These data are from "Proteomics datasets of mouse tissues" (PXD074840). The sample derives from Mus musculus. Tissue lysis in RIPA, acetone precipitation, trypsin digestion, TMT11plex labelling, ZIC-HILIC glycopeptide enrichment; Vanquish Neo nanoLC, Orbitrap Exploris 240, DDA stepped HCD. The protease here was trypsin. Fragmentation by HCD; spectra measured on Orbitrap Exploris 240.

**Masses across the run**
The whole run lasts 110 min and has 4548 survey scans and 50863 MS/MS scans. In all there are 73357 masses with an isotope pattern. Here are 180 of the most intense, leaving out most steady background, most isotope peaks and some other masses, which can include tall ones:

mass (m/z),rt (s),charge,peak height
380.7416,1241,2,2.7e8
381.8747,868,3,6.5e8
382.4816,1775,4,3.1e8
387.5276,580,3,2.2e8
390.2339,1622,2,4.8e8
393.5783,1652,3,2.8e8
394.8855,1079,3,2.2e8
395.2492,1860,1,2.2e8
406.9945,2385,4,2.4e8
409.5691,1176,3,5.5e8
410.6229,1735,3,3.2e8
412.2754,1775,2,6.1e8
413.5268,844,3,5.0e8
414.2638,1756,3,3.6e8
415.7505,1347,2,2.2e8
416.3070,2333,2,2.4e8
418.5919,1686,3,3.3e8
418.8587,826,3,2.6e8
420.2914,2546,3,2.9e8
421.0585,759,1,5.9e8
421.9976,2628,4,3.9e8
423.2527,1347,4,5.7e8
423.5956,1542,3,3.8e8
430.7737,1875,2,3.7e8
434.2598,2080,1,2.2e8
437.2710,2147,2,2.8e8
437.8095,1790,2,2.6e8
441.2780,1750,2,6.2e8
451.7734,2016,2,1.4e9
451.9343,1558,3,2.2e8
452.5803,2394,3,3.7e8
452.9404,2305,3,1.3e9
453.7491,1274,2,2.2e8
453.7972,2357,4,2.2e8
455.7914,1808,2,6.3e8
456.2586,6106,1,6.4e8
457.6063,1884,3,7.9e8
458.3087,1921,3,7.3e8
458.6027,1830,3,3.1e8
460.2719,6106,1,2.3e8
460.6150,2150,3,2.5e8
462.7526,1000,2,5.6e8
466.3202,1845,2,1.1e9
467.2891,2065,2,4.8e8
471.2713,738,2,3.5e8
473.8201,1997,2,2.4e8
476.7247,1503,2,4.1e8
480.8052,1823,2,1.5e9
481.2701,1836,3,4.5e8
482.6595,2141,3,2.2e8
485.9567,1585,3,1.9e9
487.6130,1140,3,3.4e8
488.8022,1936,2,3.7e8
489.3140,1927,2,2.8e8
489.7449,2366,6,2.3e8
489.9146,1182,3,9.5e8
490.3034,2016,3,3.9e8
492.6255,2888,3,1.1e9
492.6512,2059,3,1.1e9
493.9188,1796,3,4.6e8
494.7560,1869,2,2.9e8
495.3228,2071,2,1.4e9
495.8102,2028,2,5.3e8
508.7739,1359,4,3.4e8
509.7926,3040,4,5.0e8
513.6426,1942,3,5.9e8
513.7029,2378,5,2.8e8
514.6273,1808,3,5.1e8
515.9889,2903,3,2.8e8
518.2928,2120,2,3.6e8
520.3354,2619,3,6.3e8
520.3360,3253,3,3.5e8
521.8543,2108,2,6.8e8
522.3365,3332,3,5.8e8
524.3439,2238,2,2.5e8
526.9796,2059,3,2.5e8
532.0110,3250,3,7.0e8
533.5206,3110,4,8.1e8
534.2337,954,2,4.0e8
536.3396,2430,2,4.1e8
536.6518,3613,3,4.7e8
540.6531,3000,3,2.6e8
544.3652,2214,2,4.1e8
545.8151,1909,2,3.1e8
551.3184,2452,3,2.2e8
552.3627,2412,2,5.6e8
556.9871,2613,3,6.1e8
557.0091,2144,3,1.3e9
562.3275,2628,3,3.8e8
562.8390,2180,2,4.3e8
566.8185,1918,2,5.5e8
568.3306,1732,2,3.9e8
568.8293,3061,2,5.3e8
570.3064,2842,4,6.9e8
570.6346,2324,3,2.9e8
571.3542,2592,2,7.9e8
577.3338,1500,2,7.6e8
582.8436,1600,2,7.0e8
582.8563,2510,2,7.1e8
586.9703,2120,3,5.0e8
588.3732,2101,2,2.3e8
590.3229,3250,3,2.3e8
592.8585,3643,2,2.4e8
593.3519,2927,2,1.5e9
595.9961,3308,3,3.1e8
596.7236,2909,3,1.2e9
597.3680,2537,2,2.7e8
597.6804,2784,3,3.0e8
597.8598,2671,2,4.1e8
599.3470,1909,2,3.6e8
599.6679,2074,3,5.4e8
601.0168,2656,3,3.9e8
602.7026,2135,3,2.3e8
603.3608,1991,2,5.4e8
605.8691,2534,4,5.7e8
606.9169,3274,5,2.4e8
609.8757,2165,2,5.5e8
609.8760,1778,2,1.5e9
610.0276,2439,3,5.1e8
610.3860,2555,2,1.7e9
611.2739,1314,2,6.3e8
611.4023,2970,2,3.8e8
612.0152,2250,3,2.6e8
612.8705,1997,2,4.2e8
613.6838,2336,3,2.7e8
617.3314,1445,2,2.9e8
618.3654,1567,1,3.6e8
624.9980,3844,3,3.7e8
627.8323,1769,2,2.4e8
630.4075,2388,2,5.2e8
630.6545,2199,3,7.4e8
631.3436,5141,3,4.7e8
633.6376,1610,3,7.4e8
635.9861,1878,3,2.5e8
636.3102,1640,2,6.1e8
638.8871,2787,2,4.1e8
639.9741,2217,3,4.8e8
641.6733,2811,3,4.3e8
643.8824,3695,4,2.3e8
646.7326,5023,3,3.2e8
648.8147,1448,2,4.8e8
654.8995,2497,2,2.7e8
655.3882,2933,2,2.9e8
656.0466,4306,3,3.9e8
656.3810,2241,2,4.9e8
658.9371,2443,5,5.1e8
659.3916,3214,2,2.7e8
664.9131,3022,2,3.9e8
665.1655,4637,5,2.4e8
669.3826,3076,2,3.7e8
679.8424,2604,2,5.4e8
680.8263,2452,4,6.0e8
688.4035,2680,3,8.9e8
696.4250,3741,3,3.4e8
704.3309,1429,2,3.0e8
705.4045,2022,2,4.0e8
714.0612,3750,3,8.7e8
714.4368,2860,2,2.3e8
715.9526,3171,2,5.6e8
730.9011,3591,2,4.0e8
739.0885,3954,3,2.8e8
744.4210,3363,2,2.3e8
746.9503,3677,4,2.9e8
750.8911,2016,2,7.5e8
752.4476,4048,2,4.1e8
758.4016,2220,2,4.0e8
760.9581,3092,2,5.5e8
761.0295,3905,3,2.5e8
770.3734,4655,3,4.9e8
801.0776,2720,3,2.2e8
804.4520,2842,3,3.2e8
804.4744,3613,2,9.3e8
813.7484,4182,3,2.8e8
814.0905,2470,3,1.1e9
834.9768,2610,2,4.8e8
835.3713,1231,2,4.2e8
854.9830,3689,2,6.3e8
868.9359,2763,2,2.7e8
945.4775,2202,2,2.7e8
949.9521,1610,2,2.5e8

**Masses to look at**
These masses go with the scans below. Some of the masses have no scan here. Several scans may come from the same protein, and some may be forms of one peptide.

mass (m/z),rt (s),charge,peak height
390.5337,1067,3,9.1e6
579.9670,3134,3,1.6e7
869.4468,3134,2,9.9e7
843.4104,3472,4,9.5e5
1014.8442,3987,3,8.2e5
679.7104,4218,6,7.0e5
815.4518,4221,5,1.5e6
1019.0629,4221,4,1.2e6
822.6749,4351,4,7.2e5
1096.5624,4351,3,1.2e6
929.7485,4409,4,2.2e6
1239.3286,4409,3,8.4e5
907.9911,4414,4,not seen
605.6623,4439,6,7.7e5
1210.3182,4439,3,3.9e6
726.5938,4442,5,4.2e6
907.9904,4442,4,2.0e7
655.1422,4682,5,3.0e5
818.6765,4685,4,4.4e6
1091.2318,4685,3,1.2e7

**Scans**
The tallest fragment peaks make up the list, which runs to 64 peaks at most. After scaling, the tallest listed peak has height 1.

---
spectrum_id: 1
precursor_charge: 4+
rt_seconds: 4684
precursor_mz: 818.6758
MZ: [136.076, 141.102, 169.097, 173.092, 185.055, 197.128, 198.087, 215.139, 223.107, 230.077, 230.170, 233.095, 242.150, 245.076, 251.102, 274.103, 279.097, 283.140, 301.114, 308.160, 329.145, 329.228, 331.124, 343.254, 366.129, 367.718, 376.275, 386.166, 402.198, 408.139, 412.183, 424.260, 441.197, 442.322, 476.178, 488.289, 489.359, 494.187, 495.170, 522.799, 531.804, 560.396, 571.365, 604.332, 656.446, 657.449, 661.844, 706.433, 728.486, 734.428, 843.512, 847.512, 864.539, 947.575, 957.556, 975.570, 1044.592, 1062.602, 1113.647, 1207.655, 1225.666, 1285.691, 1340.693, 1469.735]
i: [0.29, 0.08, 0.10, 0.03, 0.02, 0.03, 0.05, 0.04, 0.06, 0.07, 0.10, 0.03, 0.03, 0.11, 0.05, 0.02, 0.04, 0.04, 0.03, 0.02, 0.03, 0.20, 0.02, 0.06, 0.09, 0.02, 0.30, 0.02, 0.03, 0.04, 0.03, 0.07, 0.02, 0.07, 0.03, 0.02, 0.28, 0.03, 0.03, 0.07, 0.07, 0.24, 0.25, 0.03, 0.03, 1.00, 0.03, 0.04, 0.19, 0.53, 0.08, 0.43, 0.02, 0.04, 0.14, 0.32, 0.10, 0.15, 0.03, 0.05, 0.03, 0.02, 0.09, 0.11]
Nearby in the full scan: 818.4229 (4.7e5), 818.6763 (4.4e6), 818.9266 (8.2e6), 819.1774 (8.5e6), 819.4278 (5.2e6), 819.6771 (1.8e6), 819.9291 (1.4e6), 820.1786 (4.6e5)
Sequence: (+229.16)-IVEYLQSYDEITAMTGDGVNDAPALK(+229.16)
Certainty: high, 99%
Competing matches: none
Peak labels:
- 376.275: y1
- 489.359: y2
- 560.396: y3
- 657.449: y4
- 329.228: y4^2
- 728.486: y5
- 843.512: y6
- 957.556: y7
- 1113.647: y9
- 1285.691: y11
- 343.254: b1
- 442.322: b2
- 571.365: b3
- 734.428: b4
- 847.512: b5
- 975.570: b6
- 1062.602: b7
- 1225.666: b8
- 1340.693: b9
- 1469.735: b10
- 1044.592: b7-18
- 1207.655: b8-18
- 706.433: a4
- 947.575: a6
- 141.102: int AP-28
- 169.097: int AP
- 173.092: int TA
- 197.128: int IT-18
- 215.139: int IT
- 223.107: int SY-28
- 230.077: int ND
- 233.095: int MT
- 242.150: int LQ
- 245.076: int DE
- 251.102: int SY
- 274.103: int TGD
- 279.097: int YD
- 301.114: int NDA
- 329.145: int VND
- 331.124: int TGDG
- 366.129: int SYD
- 386.166: int DGVN
- 408.139: int YDE
- 494.187: int QSYD
- 495.170: int SYDE
- 136.076: imm Y
- 230.170: cleaved tag

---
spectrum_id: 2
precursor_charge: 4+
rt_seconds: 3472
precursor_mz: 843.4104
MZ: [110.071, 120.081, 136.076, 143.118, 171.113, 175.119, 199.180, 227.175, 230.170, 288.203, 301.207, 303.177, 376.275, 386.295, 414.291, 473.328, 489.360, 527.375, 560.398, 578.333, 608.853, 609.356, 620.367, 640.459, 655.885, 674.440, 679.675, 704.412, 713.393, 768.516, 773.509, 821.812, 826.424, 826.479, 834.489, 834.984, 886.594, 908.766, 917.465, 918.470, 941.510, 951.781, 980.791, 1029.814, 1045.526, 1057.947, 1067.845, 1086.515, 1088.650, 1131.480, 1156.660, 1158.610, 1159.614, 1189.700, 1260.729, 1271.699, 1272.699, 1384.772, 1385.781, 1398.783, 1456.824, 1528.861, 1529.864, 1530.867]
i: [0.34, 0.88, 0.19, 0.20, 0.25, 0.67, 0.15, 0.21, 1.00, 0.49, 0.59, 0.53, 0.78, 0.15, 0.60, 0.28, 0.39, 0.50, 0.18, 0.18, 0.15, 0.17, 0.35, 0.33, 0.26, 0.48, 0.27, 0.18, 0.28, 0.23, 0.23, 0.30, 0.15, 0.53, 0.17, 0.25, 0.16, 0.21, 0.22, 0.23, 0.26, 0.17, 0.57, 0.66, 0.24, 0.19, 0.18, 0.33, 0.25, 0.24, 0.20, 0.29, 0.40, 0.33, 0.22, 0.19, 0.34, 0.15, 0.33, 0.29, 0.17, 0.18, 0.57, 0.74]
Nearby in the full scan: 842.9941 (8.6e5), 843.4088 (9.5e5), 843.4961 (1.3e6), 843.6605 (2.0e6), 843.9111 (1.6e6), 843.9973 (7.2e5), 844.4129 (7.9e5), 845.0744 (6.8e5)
Sequence: IGIFSENEEVTDRAYTGREFDDLPLAEQR
Certainty: fairly high, 90%
Competing matches: none
Peak labels:
- 175.119: y1
- 303.177: y2
- 713.393: y6
- 826.479: y7
- 941.510: y8
- 679.675: y17^3
- 908.766: y23^3
- 951.781: y24^3
- 980.791: y25^3
- 1029.814: y26^3
- 1086.515: y28^3
- 171.113: b2
- 143.118: a2
- 120.081: imm F
- 136.076: imm Y

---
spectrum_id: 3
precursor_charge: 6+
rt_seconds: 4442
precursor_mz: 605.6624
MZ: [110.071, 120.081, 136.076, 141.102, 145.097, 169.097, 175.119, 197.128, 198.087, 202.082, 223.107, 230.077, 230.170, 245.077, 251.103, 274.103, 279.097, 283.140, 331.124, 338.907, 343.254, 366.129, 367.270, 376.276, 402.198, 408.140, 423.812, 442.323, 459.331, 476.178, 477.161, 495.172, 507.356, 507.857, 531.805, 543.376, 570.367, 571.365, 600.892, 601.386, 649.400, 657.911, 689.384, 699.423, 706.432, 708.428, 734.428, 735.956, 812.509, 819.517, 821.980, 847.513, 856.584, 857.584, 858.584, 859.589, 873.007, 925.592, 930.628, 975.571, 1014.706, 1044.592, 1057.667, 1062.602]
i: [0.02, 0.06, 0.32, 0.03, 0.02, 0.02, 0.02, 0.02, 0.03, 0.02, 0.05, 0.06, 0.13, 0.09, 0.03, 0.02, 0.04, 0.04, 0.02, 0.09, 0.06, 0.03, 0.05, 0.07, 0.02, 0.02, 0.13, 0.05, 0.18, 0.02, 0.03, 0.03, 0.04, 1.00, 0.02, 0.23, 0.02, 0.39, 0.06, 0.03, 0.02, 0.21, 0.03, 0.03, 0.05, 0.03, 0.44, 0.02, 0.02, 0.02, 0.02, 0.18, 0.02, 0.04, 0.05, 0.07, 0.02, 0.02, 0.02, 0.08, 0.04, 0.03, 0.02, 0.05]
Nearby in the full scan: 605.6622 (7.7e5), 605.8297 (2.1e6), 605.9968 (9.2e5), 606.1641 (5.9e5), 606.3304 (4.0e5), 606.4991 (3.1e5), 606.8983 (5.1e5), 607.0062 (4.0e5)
Relative to scan 1, the neutral mass is about 357.26 Da heavier. Recurring here: that scan's b1, b2, b3, b4, b5, b6, b7 and y1. Moved by the same mass, divided by the ion's charge: scan 1's y4 to 1014.706 (y5 here), y4^2 to 507.857 (y5^2 here).
Sequence: (+229.16)-IVEYLQSYDEITAMTGDGVNDAPALK(+229.16)K(+229.16)
Certainty: high, 99%
Competing matches: none
Peak labels:
- 376.276: y1
- 367.270: y2^2
- 423.812: y3^2
- 459.331: y4^2
- 1014.706: y5
- 507.857: y5^2
- 338.907: y5^3
- 543.376: y6^2
- 600.892: y7^2
- 657.911: y8^2
- 735.956: y10^2
- 821.980: y12^2
- 343.254: b1
- 442.323: b2
- 571.365: b3
- 734.428: b4
- 847.513: b5
- 975.571: b6
- 1062.602: b7
- 649.400: y8-17^2
- 1044.592: b7-18
- 706.432: a4
- 819.517: a5
- 141.102: int AP-28
- 169.097: int AP
- 202.082: int ND-28
- 223.107: int SY-28
- 230.077: int ND
- 245.077: int DE
- 251.103: int SY
- 274.103: int TGD
- 279.097: int YD
- 331.124: int TGDG
- 366.129: int SYD
- 408.140: int YDE
- 495.172: int SYDE
- 136.076: imm Y
- 230.170: cleaved tag

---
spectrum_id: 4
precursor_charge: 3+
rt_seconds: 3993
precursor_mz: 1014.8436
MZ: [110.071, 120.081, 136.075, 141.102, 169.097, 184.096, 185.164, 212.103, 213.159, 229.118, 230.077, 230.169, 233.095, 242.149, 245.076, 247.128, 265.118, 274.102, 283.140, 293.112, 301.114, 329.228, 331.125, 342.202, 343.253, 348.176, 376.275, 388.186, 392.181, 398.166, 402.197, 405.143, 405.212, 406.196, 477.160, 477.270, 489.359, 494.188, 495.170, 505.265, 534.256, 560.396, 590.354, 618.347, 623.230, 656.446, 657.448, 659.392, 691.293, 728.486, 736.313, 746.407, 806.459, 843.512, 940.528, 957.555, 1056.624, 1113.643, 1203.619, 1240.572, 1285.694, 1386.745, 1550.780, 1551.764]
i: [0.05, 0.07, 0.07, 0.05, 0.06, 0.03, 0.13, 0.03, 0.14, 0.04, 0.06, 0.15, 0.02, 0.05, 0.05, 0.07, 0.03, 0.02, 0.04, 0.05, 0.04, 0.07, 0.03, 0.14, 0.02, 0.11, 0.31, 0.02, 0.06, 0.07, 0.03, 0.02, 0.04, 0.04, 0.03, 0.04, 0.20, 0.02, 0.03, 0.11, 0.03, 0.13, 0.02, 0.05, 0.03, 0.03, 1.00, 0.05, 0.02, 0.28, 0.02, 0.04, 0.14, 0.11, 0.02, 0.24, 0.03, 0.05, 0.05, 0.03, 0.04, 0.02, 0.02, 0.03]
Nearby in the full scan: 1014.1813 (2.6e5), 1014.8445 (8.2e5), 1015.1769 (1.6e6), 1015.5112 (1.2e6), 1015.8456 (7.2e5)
Compared with scan 1, the neutral mass is about 229.17 Da lighter. Shared peaks include scan 1's y3, y4, y4^2, y5, y6, y7, y9 and y11. Moved by the same mass: that scan's b2 to 213.159, b3 to 342.202, b4 to 505.265, b5 to 618.347, b6 to 746.407.
Sequence: IVEYLQSYDEITAMTGDGVNDAPALK(+229.16)
Certainty: high, 99%
Competing matches: none
Peak labels:
- 376.275: y1
- 489.359: y2
- 560.396: y3
- 657.448: y4
- 329.228: y4^2
- 728.486: y5
- 843.512: y6
- 957.555: y7
- 1056.624: y8
- 1113.643: y9
- 1285.694: y11
- 1386.745: y12
- 213.159: b2
- 342.202: b3
- 505.265: b4
- 618.347: b5
- 746.407: b6
- 1240.572: b10
- 940.528: y7-17
- 185.164: a2
- 477.270: a4
- 590.354: a5
- 141.102: int AP-28
- 169.097: int AP
- 229.118: int VE
- 230.077: int ND
- 233.095: int MT
- 242.149: int LQ
- 245.076: int DE
- 265.118: int EY-28
- 274.102: int TGD
- 293.112: int EY
- 301.114: int NDA
- 331.125: int TGDG
- 388.186: int EYL-18
- 392.181: int VEY
- 398.166: int NDAP
- 405.143: int MTGD
- 405.212: int YLQ
- 406.196: int EYL
- 494.188: int QSYD
- 495.170: int SYDE
- 534.256: int EYLQ
- 136.075: imm Y
- 230.169: cleaved tag

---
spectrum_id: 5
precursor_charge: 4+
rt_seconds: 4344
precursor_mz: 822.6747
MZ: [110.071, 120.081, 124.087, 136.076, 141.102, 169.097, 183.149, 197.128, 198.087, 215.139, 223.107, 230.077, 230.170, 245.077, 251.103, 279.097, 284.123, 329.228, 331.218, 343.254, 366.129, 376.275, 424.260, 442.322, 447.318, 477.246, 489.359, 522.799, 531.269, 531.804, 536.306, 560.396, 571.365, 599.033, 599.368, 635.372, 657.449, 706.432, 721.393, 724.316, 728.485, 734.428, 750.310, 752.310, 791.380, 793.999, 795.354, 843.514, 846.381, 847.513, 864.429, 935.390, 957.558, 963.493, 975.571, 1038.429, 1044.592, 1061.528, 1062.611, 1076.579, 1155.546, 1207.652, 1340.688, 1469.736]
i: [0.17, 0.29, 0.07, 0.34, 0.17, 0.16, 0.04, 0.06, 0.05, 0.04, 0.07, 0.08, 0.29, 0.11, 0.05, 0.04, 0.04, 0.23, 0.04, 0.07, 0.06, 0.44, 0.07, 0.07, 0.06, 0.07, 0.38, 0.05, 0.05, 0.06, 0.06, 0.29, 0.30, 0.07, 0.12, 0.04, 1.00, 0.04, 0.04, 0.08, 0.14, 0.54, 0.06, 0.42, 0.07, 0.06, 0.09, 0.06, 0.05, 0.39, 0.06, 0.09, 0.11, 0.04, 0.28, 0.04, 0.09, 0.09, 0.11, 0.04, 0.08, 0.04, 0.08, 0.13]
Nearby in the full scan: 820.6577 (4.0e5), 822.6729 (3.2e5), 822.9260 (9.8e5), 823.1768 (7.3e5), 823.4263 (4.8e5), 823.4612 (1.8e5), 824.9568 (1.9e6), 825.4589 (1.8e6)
Against scan 1, the neutral mass is about 16.00 Da heavier. The peaks in common include that scan's y1, y2, y3, y4, y4^2, y5, y6 and y7.
Sequence: (+229.16)-IVEYLQSYDEITAM(+15.99)TGDGVNDAPALK(+229.16)
Certainty: high, 99%
Competing matches: none
Peak labels:
- 376.275: y1
- 489.359: y2
- 560.396: y3
- 657.449: y4
- 329.228: y4^2
- 728.485: y5
- 843.514: y6
- 957.558: y7
- 343.254: b1
- 442.322: b2
- 571.365: b3
- 734.428: b4
- 847.513: b5
- 975.571: b6
- 1062.611: b7
- 1340.688: b9
- 1469.736: b10
- 1044.592: b7-18
- 1207.652: b8-18
- 706.432: a4
- 141.102: int AP-28
- 169.097: int AP
- 197.128: int IT-18
- 215.139: int IT
- 223.107: int SY-28
- 230.077: int ND
- 245.077: int DE
- 251.103: int SY
- 279.097: int YD
- 284.123: int DAP
- 366.129: int SYD
- 136.076: imm Y
- 230.170: cleaved tag

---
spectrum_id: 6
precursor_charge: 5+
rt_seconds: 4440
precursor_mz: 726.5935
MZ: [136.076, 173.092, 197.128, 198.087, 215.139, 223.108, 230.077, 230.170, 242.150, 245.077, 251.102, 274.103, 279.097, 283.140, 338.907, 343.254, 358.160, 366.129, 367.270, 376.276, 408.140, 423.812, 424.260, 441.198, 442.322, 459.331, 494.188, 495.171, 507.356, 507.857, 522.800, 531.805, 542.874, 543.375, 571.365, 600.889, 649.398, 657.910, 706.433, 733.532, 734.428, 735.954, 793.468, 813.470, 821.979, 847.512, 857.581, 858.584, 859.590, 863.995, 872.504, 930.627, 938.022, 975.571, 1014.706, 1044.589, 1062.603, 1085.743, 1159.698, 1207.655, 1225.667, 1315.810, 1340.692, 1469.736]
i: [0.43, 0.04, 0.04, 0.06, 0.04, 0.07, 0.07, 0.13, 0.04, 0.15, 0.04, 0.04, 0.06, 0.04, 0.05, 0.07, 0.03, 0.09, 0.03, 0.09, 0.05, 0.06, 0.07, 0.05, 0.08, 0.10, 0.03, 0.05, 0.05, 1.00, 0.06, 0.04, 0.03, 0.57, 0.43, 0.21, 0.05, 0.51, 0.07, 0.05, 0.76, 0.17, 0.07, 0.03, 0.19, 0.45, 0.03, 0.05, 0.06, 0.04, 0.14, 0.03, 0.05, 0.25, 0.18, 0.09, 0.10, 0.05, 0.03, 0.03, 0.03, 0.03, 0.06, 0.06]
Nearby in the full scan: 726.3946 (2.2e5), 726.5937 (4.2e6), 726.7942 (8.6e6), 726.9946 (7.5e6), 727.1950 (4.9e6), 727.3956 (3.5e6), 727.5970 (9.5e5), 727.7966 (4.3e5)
Same neutral mass as scan 3, in a different charge state and at about the same time. Shared peaks include that scan's y5, y5^2, y5^3, y6^2, y7^2, y8^2, y10^2 and y12^2.
Sequence: (+229.16)-IVEYLQSYDEITAMTGDGVNDAPALK(+229.16)K(+229.16)
Certainty: high, 99%
Competing matches: none
Peak labels:
- 376.276: y1
- 733.532: y2
- 367.270: y2^2
- 423.812: y3^2
- 459.331: y4^2
- 1014.706: y5
- 507.857: y5^2
- 338.907: y5^3
- 1085.743: y6
- 543.375: y6^2
- 600.889: y7^2
- 657.910: y8^2
- 735.954: y10^2
- 793.468: y11^2
- 821.979: y12^2
- 872.504: y13^2
- 938.022: y14^2
- 343.254: b1
- 442.322: b2
- 571.365: b3
- 734.428: b4
- 847.512: b5
- 975.571: b6
- 1062.603: b7
- 1225.667: b8
- 1340.692: b9
- 1469.736: b10
- 649.398: y8-17^2
- 813.470: y12-17^2
- 863.995: y13-17^2
- 1044.589: b7-18
- 1207.655: b8-18
- 706.433: a4
- 173.092: int TA
- 197.128: int IT-18
- 215.139: int IT
- 223.108: int SY-28
- 230.077: int ND
- 242.150: int LQ
- 245.077: int DE
- 251.102: int SY
- 274.103: int TGD
- 279.097: int YD
- 358.160: int DEI
- 366.129: int SYD
- 408.140: int YDE
- 494.188: int QSYD
- 495.171: int SYDE
- 136.076: imm Y
- 230.170: cleaved tag

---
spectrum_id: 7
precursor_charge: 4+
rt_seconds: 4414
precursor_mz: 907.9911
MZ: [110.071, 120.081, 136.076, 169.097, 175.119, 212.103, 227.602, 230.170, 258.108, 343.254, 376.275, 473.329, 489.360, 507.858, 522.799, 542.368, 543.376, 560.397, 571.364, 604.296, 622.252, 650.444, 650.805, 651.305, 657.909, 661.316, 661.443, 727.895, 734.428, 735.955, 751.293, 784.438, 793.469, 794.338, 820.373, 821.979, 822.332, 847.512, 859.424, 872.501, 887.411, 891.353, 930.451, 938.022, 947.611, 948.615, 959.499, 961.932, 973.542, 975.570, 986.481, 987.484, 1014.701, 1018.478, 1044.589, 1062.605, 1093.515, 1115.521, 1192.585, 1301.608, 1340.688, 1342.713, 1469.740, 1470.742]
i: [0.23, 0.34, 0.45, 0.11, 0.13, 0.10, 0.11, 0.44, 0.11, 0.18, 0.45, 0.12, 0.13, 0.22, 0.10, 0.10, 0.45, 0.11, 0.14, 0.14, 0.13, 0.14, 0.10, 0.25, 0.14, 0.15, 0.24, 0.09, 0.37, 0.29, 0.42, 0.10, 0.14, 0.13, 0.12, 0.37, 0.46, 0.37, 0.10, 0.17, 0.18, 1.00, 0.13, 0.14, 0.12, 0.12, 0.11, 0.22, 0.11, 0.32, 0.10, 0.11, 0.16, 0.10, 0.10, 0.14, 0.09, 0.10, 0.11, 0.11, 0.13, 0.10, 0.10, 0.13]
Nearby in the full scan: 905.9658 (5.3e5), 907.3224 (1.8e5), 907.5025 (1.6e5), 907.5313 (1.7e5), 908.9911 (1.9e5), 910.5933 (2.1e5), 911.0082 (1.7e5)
Same neutral mass as scan 6, in a different charge state and at about the same time. Recurring here: that scan's y5^2, y6^2, y8^2, y10^2, y11^2, y12^2, y13^2 and y14^2.
Sequence: (+229.16)-IVEYLQSYDEITAMTGDGVNDAPALK(+229.16)K(+229.16)
Certainty: high, 98%
Competing matches: none
Peak labels:
- 376.275: y1
- 1014.701: y5
- 507.858: y5^2
- 543.376: y6^2
- 657.909: y8^2
- 735.955: y10^2
- 793.469: y11^2
- 821.979: y12^2
- 872.501: y13^2
- 938.022: y14^2
- 973.542: y15^2
- 343.254: b1
- 571.364: b3
- 734.428: b4
- 847.512: b5
- 975.570: b6
- 1062.605: b7
- 1340.688: b9
- 1469.740: b10
- 1044.589: b7-18
- 136.076: imm Y
- 230.170: cleaved tag
- 1470.742: b10+i

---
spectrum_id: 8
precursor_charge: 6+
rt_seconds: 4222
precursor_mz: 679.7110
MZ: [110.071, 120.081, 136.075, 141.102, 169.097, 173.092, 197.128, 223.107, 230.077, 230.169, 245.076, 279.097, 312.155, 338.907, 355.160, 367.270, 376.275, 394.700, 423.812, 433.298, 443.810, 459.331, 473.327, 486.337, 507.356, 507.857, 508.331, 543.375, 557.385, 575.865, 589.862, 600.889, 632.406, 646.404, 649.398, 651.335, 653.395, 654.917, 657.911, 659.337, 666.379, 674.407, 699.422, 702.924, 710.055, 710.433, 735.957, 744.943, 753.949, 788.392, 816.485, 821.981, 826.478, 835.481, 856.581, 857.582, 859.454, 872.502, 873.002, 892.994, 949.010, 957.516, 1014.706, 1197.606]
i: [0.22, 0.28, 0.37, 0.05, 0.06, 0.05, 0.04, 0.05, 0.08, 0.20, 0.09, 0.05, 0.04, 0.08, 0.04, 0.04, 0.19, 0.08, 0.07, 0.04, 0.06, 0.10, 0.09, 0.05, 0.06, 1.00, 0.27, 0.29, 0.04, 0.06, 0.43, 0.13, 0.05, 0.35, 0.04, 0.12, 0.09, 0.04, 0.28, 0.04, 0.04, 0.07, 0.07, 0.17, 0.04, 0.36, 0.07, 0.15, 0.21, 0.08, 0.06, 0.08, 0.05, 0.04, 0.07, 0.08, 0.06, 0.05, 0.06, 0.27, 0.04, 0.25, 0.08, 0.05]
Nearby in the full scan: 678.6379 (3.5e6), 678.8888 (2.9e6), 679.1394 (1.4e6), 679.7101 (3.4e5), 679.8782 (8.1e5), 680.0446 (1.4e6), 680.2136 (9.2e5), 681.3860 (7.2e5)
Against scan 7, the neutral mass is about 444.29 Da heavier. Shared peaks include that scan's y1, y5, y5^2, y6^2, y8^2, y10^2, y12^2 and y13^2.
Sequence: (+229.16)-SK(+229.16)IVEYLQSYDEITAMTGDGVNDAPALK(+229.16)K(+229.16)
Certainty: high, 99%
Competing matches: none
Peak labels:
- 376.275: y1
- 367.270: y2^2
- 423.812: y3^2
- 459.331: y4^2
- 1014.706: y5
- 507.857: y5^2
- 338.907: y5^3
- 543.375: y6^2
- 600.889: y7^2
- 657.911: y8^2
- 735.957: y10^2
- 821.981: y12^2
- 872.502: y13^2
- 443.810: b4^2
- 508.331: b5^2
- 589.862: b6^2
- 646.404: b7^2
- 710.433: b8^2
- 753.949: b9^2
- 835.481: b10^2
- 892.994: b11^2
- 957.516: b12^2
- 649.398: y8-17^2
- 744.943: b9-18^2
- 826.478: b10-18^2
- 949.010: b12-17^2
- 141.102: int AP-28
- 169.097: int AP
- 173.092: int TA
- 230.077: int ND
- 245.076: int DE
- 279.097: int YD
- 355.160: int DAPA
- 136.075: imm Y
- 230.169: cleaved tag
- 873.002: y13^2+i

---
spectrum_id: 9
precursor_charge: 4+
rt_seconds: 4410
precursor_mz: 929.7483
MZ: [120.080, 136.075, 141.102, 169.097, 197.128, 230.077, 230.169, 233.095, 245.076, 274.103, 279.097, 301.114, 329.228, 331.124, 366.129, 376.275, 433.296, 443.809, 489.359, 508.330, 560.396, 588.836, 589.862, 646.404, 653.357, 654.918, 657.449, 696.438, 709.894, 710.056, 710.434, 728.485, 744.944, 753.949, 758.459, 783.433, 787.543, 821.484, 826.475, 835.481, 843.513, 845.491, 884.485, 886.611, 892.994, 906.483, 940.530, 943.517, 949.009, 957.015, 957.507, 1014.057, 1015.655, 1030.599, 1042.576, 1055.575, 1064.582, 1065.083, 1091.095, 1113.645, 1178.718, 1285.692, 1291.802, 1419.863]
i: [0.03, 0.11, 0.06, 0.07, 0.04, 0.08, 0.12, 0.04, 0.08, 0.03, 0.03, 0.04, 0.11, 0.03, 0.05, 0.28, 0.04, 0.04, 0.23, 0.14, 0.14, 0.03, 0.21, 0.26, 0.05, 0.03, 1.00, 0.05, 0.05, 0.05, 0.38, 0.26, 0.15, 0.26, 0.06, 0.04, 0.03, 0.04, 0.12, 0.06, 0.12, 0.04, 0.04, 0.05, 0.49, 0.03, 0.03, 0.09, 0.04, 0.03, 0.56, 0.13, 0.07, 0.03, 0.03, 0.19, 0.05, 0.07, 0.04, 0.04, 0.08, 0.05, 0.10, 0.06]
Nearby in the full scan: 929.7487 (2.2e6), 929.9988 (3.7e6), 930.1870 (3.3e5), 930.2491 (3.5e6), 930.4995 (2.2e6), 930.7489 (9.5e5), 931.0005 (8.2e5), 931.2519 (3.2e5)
Compared with scan 8, this peptide measures about 357.26 Da lighter. Shared peaks include scan 8's b6^2, b7^2, b8^2, b9^2, b10^2, b11^2, b12^2 and y1. Moved by the same mass, divided by the ion's charge: that scan's y5 to 657.449 (y4 here), y5^2 to 329.228 (y4^2 here).
Sequence: (+229.16)-SK(+229.16)IVEYLQSYDEITAMTGDGVNDAPALK(+229.16)
Certainty: high, 99%
Competing matches: none
Peak labels:
- 376.275: y1
- 489.359: y2
- 560.396: y3
- 657.449: y4
- 329.228: y4^2
- 728.485: y5
- 843.513: y6
- 1113.645: y9
- 1285.692: y11
- 787.543: b3
- 886.611: b4
- 443.809: b4^2
- 1015.655: b5
- 508.330: b5^2
- 1178.718: b6
- 589.862: b6^2
- 1291.802: b7
- 646.404: b7^2
- 1419.863: b8
- 710.434: b8^2
- 753.949: b9^2
- 835.481: b10^2
- 892.994: b11^2
- 957.507: b12^2
- 1014.057: b13^2
- 1064.582: b14^2
- 940.530: y7-17
- 744.944: b9-18^2
- 884.485: b11-17^2
- 949.009: b12-17^2
- 1055.575: b14-18^2
- 1091.095: b15-18^2
- 141.102: int AP-28
- 169.097: int AP
- 230.077: int ND
- 233.095: int MT
- 245.076: int DE
- 274.103: int TGD
- 279.097: int YD
- 301.114: int NDA
- 331.124: int TGDG
- 366.129: int SYD
- 136.075: imm Y
- 230.169: cleaved tag
- 1065.083: b14^2+i

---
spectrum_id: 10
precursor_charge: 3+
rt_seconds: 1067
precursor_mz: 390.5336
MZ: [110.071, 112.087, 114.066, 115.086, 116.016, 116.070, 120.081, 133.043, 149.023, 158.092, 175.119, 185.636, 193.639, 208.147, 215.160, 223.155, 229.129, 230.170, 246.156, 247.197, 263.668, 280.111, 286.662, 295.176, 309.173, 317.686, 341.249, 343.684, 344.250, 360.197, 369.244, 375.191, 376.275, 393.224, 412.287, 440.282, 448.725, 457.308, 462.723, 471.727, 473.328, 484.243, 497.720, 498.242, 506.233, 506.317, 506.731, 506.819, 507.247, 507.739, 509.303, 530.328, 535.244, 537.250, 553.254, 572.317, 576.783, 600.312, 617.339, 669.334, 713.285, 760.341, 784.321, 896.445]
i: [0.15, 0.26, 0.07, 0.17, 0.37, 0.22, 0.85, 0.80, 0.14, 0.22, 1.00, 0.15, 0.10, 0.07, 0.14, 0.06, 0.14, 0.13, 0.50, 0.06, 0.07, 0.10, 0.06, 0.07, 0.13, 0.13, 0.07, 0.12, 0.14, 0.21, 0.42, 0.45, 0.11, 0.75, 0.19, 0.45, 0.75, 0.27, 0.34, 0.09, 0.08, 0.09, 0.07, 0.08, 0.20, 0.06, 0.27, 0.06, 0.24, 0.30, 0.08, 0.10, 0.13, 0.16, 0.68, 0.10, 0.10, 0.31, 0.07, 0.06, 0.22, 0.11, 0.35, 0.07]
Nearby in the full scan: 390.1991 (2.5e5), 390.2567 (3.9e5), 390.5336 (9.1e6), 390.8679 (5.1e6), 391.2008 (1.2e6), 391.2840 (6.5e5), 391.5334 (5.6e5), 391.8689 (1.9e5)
Sequence: (+229.16)-RAC(+57.02)C(+57.02)FAR
Certainty: high, 99%
Competing matches: none
Peak labels:
- 175.119: y1
- 246.156: y2
- 393.224: y3
- 553.254: y4
- 713.285: y5
- 784.321: y6
- 193.639: b1^2
- 457.308: b2
- 617.339: b3
- 309.173: b3^2
- 462.723: b5^2
- 498.242: b6^2
- 158.092: y1-17
- 229.129: y2-17
- 535.244: y4-18
- 440.282: b2-17
- 600.312: b3-17
- 760.341: b4-17
- 112.087: imm R-17
- 120.081: imm F
- 133.043: imm C(cam)
- 230.170: cleaved tag

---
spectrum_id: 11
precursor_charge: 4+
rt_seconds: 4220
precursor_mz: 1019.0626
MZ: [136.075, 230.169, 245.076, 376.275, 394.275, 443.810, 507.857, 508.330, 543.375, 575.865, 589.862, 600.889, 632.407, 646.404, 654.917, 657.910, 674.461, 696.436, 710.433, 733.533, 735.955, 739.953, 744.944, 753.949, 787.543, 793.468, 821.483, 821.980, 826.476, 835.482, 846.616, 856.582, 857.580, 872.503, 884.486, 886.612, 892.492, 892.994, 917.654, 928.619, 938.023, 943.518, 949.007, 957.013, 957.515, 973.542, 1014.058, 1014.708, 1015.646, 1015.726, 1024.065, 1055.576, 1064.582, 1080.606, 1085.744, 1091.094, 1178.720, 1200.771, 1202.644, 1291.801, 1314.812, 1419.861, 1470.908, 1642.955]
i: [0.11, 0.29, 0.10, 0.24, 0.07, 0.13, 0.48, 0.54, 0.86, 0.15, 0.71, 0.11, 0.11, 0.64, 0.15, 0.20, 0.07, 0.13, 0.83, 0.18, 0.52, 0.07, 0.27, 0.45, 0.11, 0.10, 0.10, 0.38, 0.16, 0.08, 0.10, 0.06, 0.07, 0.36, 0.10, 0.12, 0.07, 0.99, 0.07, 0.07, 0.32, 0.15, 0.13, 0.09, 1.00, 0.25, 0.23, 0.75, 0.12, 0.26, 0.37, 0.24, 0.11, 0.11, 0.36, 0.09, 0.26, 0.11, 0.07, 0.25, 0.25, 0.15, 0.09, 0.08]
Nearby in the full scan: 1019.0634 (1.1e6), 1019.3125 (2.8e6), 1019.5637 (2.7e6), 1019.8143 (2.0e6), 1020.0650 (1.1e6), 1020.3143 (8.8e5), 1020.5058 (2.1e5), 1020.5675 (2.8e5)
Same neutral mass as scan 8, in a different charge state and at about the same time. The peaks in common include that scan's y5, y5^2, y6^2, y7^2, y8^2, y10^2, y12^2 and y13^2.
Sequence: (+229.16)-SK(+229.16)IVEYLQSYDEITAMTGDGVNDAPALK(+229.16)K(+229.16)
Certainty: high, 99%
Competing matches: none
Peak labels:
- 376.275: y1
- 733.533: y2
- 846.616: y3
- 917.654: y4
- 1014.708: y5
- 507.857: y5^2
- 1085.744: y6
- 543.375: y6^2
- 1200.771: y7
- 600.889: y7^2
- 1314.812: y8
- 657.910: y8^2
- 1470.908: y10
- 735.955: y10^2
- 793.468: y11^2
- 1642.955: y12
- 821.980: y12^2
- 872.503: y13^2
- 938.023: y14^2
- 973.542: y15^2
- 1024.065: y16^2
- 1080.606: y17^2
- 1202.644: y19^2
- 674.461: b2
- 787.543: b3
- 394.275: b3^2
- 886.612: b4
- 443.810: b4^2
- 1015.646: b5
- 508.330: b5^2
- 1178.720: b6
- 589.862: b6^2
- 1291.801: b7
- 646.404: b7^2
- 1419.861: b8
- 710.433: b8^2
- 753.949: b9^2
- 835.482: b10^2
- 892.994: b11^2
- 957.515: b12^2
- 1014.058: b13^2
- 1064.582: b14^2
- 744.944: b9-18^2
- 826.476: b10-18^2
- 884.486: b11-17^2
- 949.007: b12-17^2
- 1055.576: b14-18^2
- 1091.094: b15-18^2
- 245.076: int DE
- 136.075: imm Y
- 230.169: cleaved tag

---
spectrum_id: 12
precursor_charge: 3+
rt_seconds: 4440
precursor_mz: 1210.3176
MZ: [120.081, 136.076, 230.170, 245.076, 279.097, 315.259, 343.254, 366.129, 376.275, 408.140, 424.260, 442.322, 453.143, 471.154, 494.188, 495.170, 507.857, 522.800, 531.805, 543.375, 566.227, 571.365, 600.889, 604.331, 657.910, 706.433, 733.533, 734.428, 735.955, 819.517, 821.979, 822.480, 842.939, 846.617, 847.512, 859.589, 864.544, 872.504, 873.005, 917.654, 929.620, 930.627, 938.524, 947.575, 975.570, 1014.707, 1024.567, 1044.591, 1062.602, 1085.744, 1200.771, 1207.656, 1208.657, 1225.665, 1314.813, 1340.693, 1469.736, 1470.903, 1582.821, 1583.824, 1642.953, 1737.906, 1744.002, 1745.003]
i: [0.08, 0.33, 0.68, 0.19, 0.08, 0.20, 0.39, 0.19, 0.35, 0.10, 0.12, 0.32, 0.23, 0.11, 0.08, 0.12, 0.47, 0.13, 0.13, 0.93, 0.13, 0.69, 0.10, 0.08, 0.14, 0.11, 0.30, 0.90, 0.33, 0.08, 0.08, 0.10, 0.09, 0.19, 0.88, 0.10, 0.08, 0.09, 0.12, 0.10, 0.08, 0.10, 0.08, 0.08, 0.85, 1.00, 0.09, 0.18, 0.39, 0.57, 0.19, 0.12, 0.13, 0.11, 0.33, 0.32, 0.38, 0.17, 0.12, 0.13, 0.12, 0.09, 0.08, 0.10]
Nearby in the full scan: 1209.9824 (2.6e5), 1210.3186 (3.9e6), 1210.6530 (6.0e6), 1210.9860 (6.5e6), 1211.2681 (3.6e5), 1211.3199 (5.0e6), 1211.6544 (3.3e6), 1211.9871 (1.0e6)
The same neutral mass as scan 6, at another charge and at about the same time. Recurring here: scan 6's y5^2, y6, y6^2, y7^2, y8^2, y10^2, y12^2 and y13^2.
Sequence: (+229.16)-IVEYLQSYDEITAMTGDGVNDAPALK(+229.16)K(+229.16)
Certainty: high, 99%
Competing matches: none
Peak labels:
- 376.275: y1
- 733.533: y2
- 846.617: y3
- 917.654: y4
- 1014.707: y5
- 507.857: y5^2
- 1085.744: y6
- 543.375: y6^2
- 1200.771: y7
- 600.889: y7^2
- 1314.813: y8
- 657.910: y8^2
- 1470.903: y10
- 735.955: y10^2
- 1642.953: y12
- 821.979: y12^2
- 1744.002: y13
- 872.504: y13^2
- 343.254: b1
- 442.322: b2
- 571.365: b3
- 734.428: b4
- 847.512: b5
- 975.570: b6
- 1062.602: b7
- 1225.665: b8
- 1340.693: b9
- 1469.736: b10
- 1582.821: b11
- 1044.591: b7-18
- 1207.656: b8-18
- 315.259: a1
- 706.433: a4
- 819.517: a5
- 947.575: a6
- 245.076: int DE
- 279.097: int YD
- 366.129: int SYD
- 408.140: int YDE
- 494.188: int QSYD
- 495.170: int SYDE
- 136.076: imm Y
- 230.170: cleaved tag
- 822.480: y12^2+i
- 873.005: y13^2+i
- 1208.657: b8-18+i
- 1583.824: b11+i
- 1745.003: y13+i

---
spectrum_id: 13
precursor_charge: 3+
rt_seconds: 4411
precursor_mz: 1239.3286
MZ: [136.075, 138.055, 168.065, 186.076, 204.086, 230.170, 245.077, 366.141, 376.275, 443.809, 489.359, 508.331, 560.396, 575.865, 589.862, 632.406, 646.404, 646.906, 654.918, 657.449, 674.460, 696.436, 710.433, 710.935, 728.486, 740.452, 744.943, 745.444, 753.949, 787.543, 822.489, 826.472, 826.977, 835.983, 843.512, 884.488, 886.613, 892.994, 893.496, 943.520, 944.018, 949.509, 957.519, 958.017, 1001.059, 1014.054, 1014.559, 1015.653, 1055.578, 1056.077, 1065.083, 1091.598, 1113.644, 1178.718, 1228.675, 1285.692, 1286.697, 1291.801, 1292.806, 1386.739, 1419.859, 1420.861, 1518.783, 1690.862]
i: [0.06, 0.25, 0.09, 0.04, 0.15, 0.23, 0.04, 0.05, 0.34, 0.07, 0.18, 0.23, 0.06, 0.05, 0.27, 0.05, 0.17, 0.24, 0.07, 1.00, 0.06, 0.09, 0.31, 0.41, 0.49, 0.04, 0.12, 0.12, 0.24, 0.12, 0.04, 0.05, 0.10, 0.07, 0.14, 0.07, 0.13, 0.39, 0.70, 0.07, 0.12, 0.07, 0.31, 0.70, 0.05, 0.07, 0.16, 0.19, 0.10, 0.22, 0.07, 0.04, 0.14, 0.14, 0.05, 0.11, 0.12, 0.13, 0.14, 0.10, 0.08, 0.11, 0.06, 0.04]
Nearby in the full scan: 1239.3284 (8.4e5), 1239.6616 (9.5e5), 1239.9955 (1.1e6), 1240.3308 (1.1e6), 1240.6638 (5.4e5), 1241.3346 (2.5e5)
Same neutral mass as scan 9, at another charge and at about the same time. The peaks in common include that scan's y1, y2, y3, y4, y5, y6, y9 and y11.
Sequence: (+229.16)-SK(+229.16)IVEYLQSYDEITAMTGDGVNDAPALK(+229.16)
Certainty: high, 99%
Competing matches: none
Peak labels:
- 376.275: y1
- 489.359: y2
- 560.396: y3
- 657.449: y4
- 728.486: y5
- 843.512: y6
- 1113.644: y9
- 1228.675: y10
- 1285.692: y11
- 1386.739: y12
- 674.460: b2
- 787.543: b3
- 886.613: b4
- 443.809: b4^2
- 1015.653: b5
- 508.331: b5^2
- 1178.718: b6
- 589.862: b6^2
- 1291.801: b7
- 646.404: b7^2
- 1419.859: b8
- 710.433: b8^2
- 753.949: b9^2
- 892.994: b11^2
- 957.519: b12^2
- 1014.054: b13^2
- 744.943: b9-18^2
- 884.488: b11-17^2
- 1055.578: b14-18^2
- 1056.077: b14-17^2
- 245.077: int DE
- 136.075: imm Y
- 230.170: cleaved tag
- 646.906: b7^2+i
- 710.935: b8^2+i
- 745.444: b9-18^2+i
- 893.496: b11^2+i
- 958.017: b12^2+i
- 1014.559: b13^2+i
- 1286.697: y11+i
- 1292.806: b7+i
- 1420.861: b8+i

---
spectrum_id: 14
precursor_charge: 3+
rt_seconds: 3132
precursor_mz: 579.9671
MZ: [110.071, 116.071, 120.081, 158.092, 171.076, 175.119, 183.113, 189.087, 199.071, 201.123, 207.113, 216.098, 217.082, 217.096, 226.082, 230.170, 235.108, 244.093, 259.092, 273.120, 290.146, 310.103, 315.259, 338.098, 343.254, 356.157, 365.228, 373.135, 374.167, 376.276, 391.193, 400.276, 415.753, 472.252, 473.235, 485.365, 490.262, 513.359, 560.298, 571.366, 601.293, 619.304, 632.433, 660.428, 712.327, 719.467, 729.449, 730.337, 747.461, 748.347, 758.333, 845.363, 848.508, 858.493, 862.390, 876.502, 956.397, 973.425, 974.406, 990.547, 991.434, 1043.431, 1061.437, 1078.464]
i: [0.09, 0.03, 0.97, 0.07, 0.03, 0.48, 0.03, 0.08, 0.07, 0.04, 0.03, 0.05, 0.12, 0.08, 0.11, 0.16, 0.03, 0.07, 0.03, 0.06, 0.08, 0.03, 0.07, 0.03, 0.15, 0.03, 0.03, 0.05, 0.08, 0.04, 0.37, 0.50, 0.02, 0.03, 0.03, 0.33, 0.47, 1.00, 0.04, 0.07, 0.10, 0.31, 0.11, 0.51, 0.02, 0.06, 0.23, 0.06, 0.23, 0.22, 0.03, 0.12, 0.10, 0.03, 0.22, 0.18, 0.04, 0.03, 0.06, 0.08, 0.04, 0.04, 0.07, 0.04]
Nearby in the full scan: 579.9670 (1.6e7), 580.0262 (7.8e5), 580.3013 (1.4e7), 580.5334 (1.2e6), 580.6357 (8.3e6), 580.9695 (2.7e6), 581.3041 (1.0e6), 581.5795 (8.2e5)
Sequence: (+229.16)-IGIFSENEEVTDR
Certainty: high, 99%
Competing matches: none
Peak labels:
- 175.119: y1
- 290.146: y2
- 391.193: y3
- 490.262: y4
- 619.304: y5
- 748.347: y6
- 862.390: y7
- 991.434: y8
- 1078.464: y9
- 343.254: b1
- 400.276: b2
- 513.359: b3
- 660.428: b4
- 747.461: b5
- 876.502: b6
- 990.547: b7
- 158.092: y1-17
- 273.120: y2-17
- 374.167: y3-17
- 472.252: y4-18
- 473.235: y4-17
- 601.293: y5-18
- 730.337: y6-18
- 845.363: y7-17
- 973.425: y8-18
- 974.406: y8-17
- 1061.437: y9-17
- 729.449: b5-18
- 858.493: b6-18
- 315.259: a1
- 485.365: a3
- 632.433: a4
- 719.467: a5
- 848.508: a6
- 183.113: int VT-18
- 189.087: int SE-28
- 199.071: int SE-18
- 201.123: int VT
- 207.113: int FS-28
- 216.098: int EN-28
- 217.082: int SE
- 217.096: int FS-18
- 226.082: int EN-18
- 235.108: int FS
- 244.093: int EN
- 259.092: int EE
- 373.135: int ENE
- 120.081: imm F
- 230.170: cleaved tag

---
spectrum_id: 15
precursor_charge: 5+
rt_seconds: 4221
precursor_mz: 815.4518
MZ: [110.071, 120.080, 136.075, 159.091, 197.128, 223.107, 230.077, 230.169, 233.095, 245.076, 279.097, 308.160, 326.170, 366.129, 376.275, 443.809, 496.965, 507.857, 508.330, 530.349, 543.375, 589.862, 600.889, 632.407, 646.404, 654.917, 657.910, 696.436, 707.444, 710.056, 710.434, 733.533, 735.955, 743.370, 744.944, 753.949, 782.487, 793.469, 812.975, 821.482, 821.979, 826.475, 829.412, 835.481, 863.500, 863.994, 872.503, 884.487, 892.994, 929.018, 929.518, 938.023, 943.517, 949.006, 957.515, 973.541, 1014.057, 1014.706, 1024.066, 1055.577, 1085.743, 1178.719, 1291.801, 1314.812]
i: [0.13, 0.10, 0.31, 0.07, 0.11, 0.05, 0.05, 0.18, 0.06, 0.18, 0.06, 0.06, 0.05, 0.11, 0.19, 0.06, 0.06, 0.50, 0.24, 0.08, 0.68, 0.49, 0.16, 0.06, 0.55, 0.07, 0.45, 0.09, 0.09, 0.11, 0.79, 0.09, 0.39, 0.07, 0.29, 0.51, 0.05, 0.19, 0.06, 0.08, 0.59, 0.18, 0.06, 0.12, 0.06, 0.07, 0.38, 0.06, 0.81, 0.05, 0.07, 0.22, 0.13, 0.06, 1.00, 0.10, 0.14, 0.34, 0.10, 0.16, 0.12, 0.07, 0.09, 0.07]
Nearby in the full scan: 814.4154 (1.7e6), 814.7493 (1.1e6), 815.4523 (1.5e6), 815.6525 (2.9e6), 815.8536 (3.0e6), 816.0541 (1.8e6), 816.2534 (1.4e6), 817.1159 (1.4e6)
Same neutral mass as scan 8, in a different charge state and at about the same time. Recurring here: scan 8's y5, y5^2, y6^2, y7^2, y8^2, y10^2, y12^2 and y13^2.
Sequence: (+229.16)-SK(+229.16)IVEYLQSYDEITAMTGDGVNDAPALK(+229.16)K(+229.16)
Certainty: high, 99%
Competing matches: none
Peak labels:
- 376.275: y1
- 733.533: y2
- 1014.706: y5
- 507.857: y5^2
- 1085.743: y6
- 543.375: y6^2
- 600.889: y7^2
- 1314.812: y8
- 657.910: y8^2
- 707.444: y9^2
- 735.955: y10^2
- 793.469: y11^2
- 821.979: y12^2
- 872.503: y13^2
- 938.023: y14^2
- 973.541: y15^2
- 1024.066: y16^2
- 443.809: b4^2
- 508.330: b5^2
- 1178.719: b6
- 589.862: b6^2
- 1291.801: b7
- 646.404: b7^2
- 710.434: b8^2
- 753.949: b9^2
- 835.481: b10^2
- 892.994: b11^2
- 957.515: b12^2
- 1014.057: b13^2
- 812.975: y12-18^2
- 863.500: y13-18^2
- 863.994: y13-17^2
- 929.018: y14-18^2
- 929.518: y14-17^2
- 744.944: b9-18^2
- 826.475: b10-18^2
- 884.487: b11-17^2
- 949.006: b12-17^2
- 1055.577: b14-18^2
- 230.077: int ND
- 233.095: int MT
- 245.076: int DE
- 279.097: int YD
- 366.129: int SYD
- 136.075: imm Y
- 230.169: cleaved tag

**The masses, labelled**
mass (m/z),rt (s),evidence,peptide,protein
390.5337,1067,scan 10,(+229.16)-RAC(+57.02)C(+57.02)FAR,Atp2a1
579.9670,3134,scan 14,(+229.16)-IGIFSENEEVTDR,Atp2a1
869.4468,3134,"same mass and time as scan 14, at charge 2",(+229.16)-IGIFSENEEVTDR,Atp2a1
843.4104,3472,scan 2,IGIFSENEEVTDRAYTGREFDDLPLAEQR,Atp2a1
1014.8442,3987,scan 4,IVEYLQSYDEITAMTGDGVNDAPALK(+229.16),Atp2a1
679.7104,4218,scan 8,(+229.16)-SK(+229.16)IVEYLQSYDEITAMTGDGVNDAPALK(+229.16)K(+229.16),Atp2a1
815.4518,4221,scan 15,(+229.16)-SK(+229.16)IVEYLQSYDEITAMTGDGVNDAPALK(+229.16)K(+229.16),Atp2a1
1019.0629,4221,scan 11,(+229.16)-SK(+229.16)IVEYLQSYDEITAMTGDGVNDAPALK(+229.16)K(+229.16),Atp2a1
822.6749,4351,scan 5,(+229.16)-IVEYLQSYDEITAM(+15.99)TGDGVNDAPALK(+229.16),Atp2a1
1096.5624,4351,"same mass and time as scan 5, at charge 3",(+229.16)-IVEYLQSYDEITAM(+15.99)TGDGVNDAPALK(+229.16),Atp2a1
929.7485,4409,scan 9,(+229.16)-SK(+229.16)IVEYLQSYDEITAMTGDGVNDAPALK(+229.16),Atp2a1
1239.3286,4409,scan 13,(+229.16)-SK(+229.16)IVEYLQSYDEITAMTGDGVNDAPALK(+229.16),Atp2a1
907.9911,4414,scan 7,(+229.16)-IVEYLQSYDEITAMTGDGVNDAPALK(+229.16)K(+229.16),Atp2a1
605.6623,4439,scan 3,(+229.16)-IVEYLQSYDEITAMTGDGVNDAPALK(+229.16)K(+229.16),Atp2a1
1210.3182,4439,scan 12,(+229.16)-IVEYLQSYDEITAMTGDGVNDAPALK(+229.16)K(+229.16),Atp2a1
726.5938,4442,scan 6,(+229.16)-IVEYLQSYDEITAMTGDGVNDAPALK(+229.16)K(+229.16),Atp2a1
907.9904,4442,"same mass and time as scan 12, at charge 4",(+229.16)-IVEYLQSYDEITAMTGDGVNDAPALK(+229.16)K(+229.16),Atp2a1
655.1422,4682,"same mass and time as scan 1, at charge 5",(+229.16)-IVEYLQSYDEITAMTGDGVNDAPALK(+229.16),Atp2a1
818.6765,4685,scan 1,(+229.16)-IVEYLQSYDEITAMTGDGVNDAPALK(+229.16),Atp2a1
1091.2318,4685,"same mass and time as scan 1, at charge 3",(+229.16)-IVEYLQSYDEITAMTGDGVNDAPALK(+229.16),Atp2a1

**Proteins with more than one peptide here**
- Scans 1, 2, 3, 4, 5, 6, 7, 8, 9, 10, 11, 12, 13, 14 and 15: 7 peptides of Sarcoplasmic/endoplasmic reticulum calcium ATPase 1 (Atp2a1, Q8R429). These scans cover residues 639-667, 672-678 and 685-713 of its 994 residues.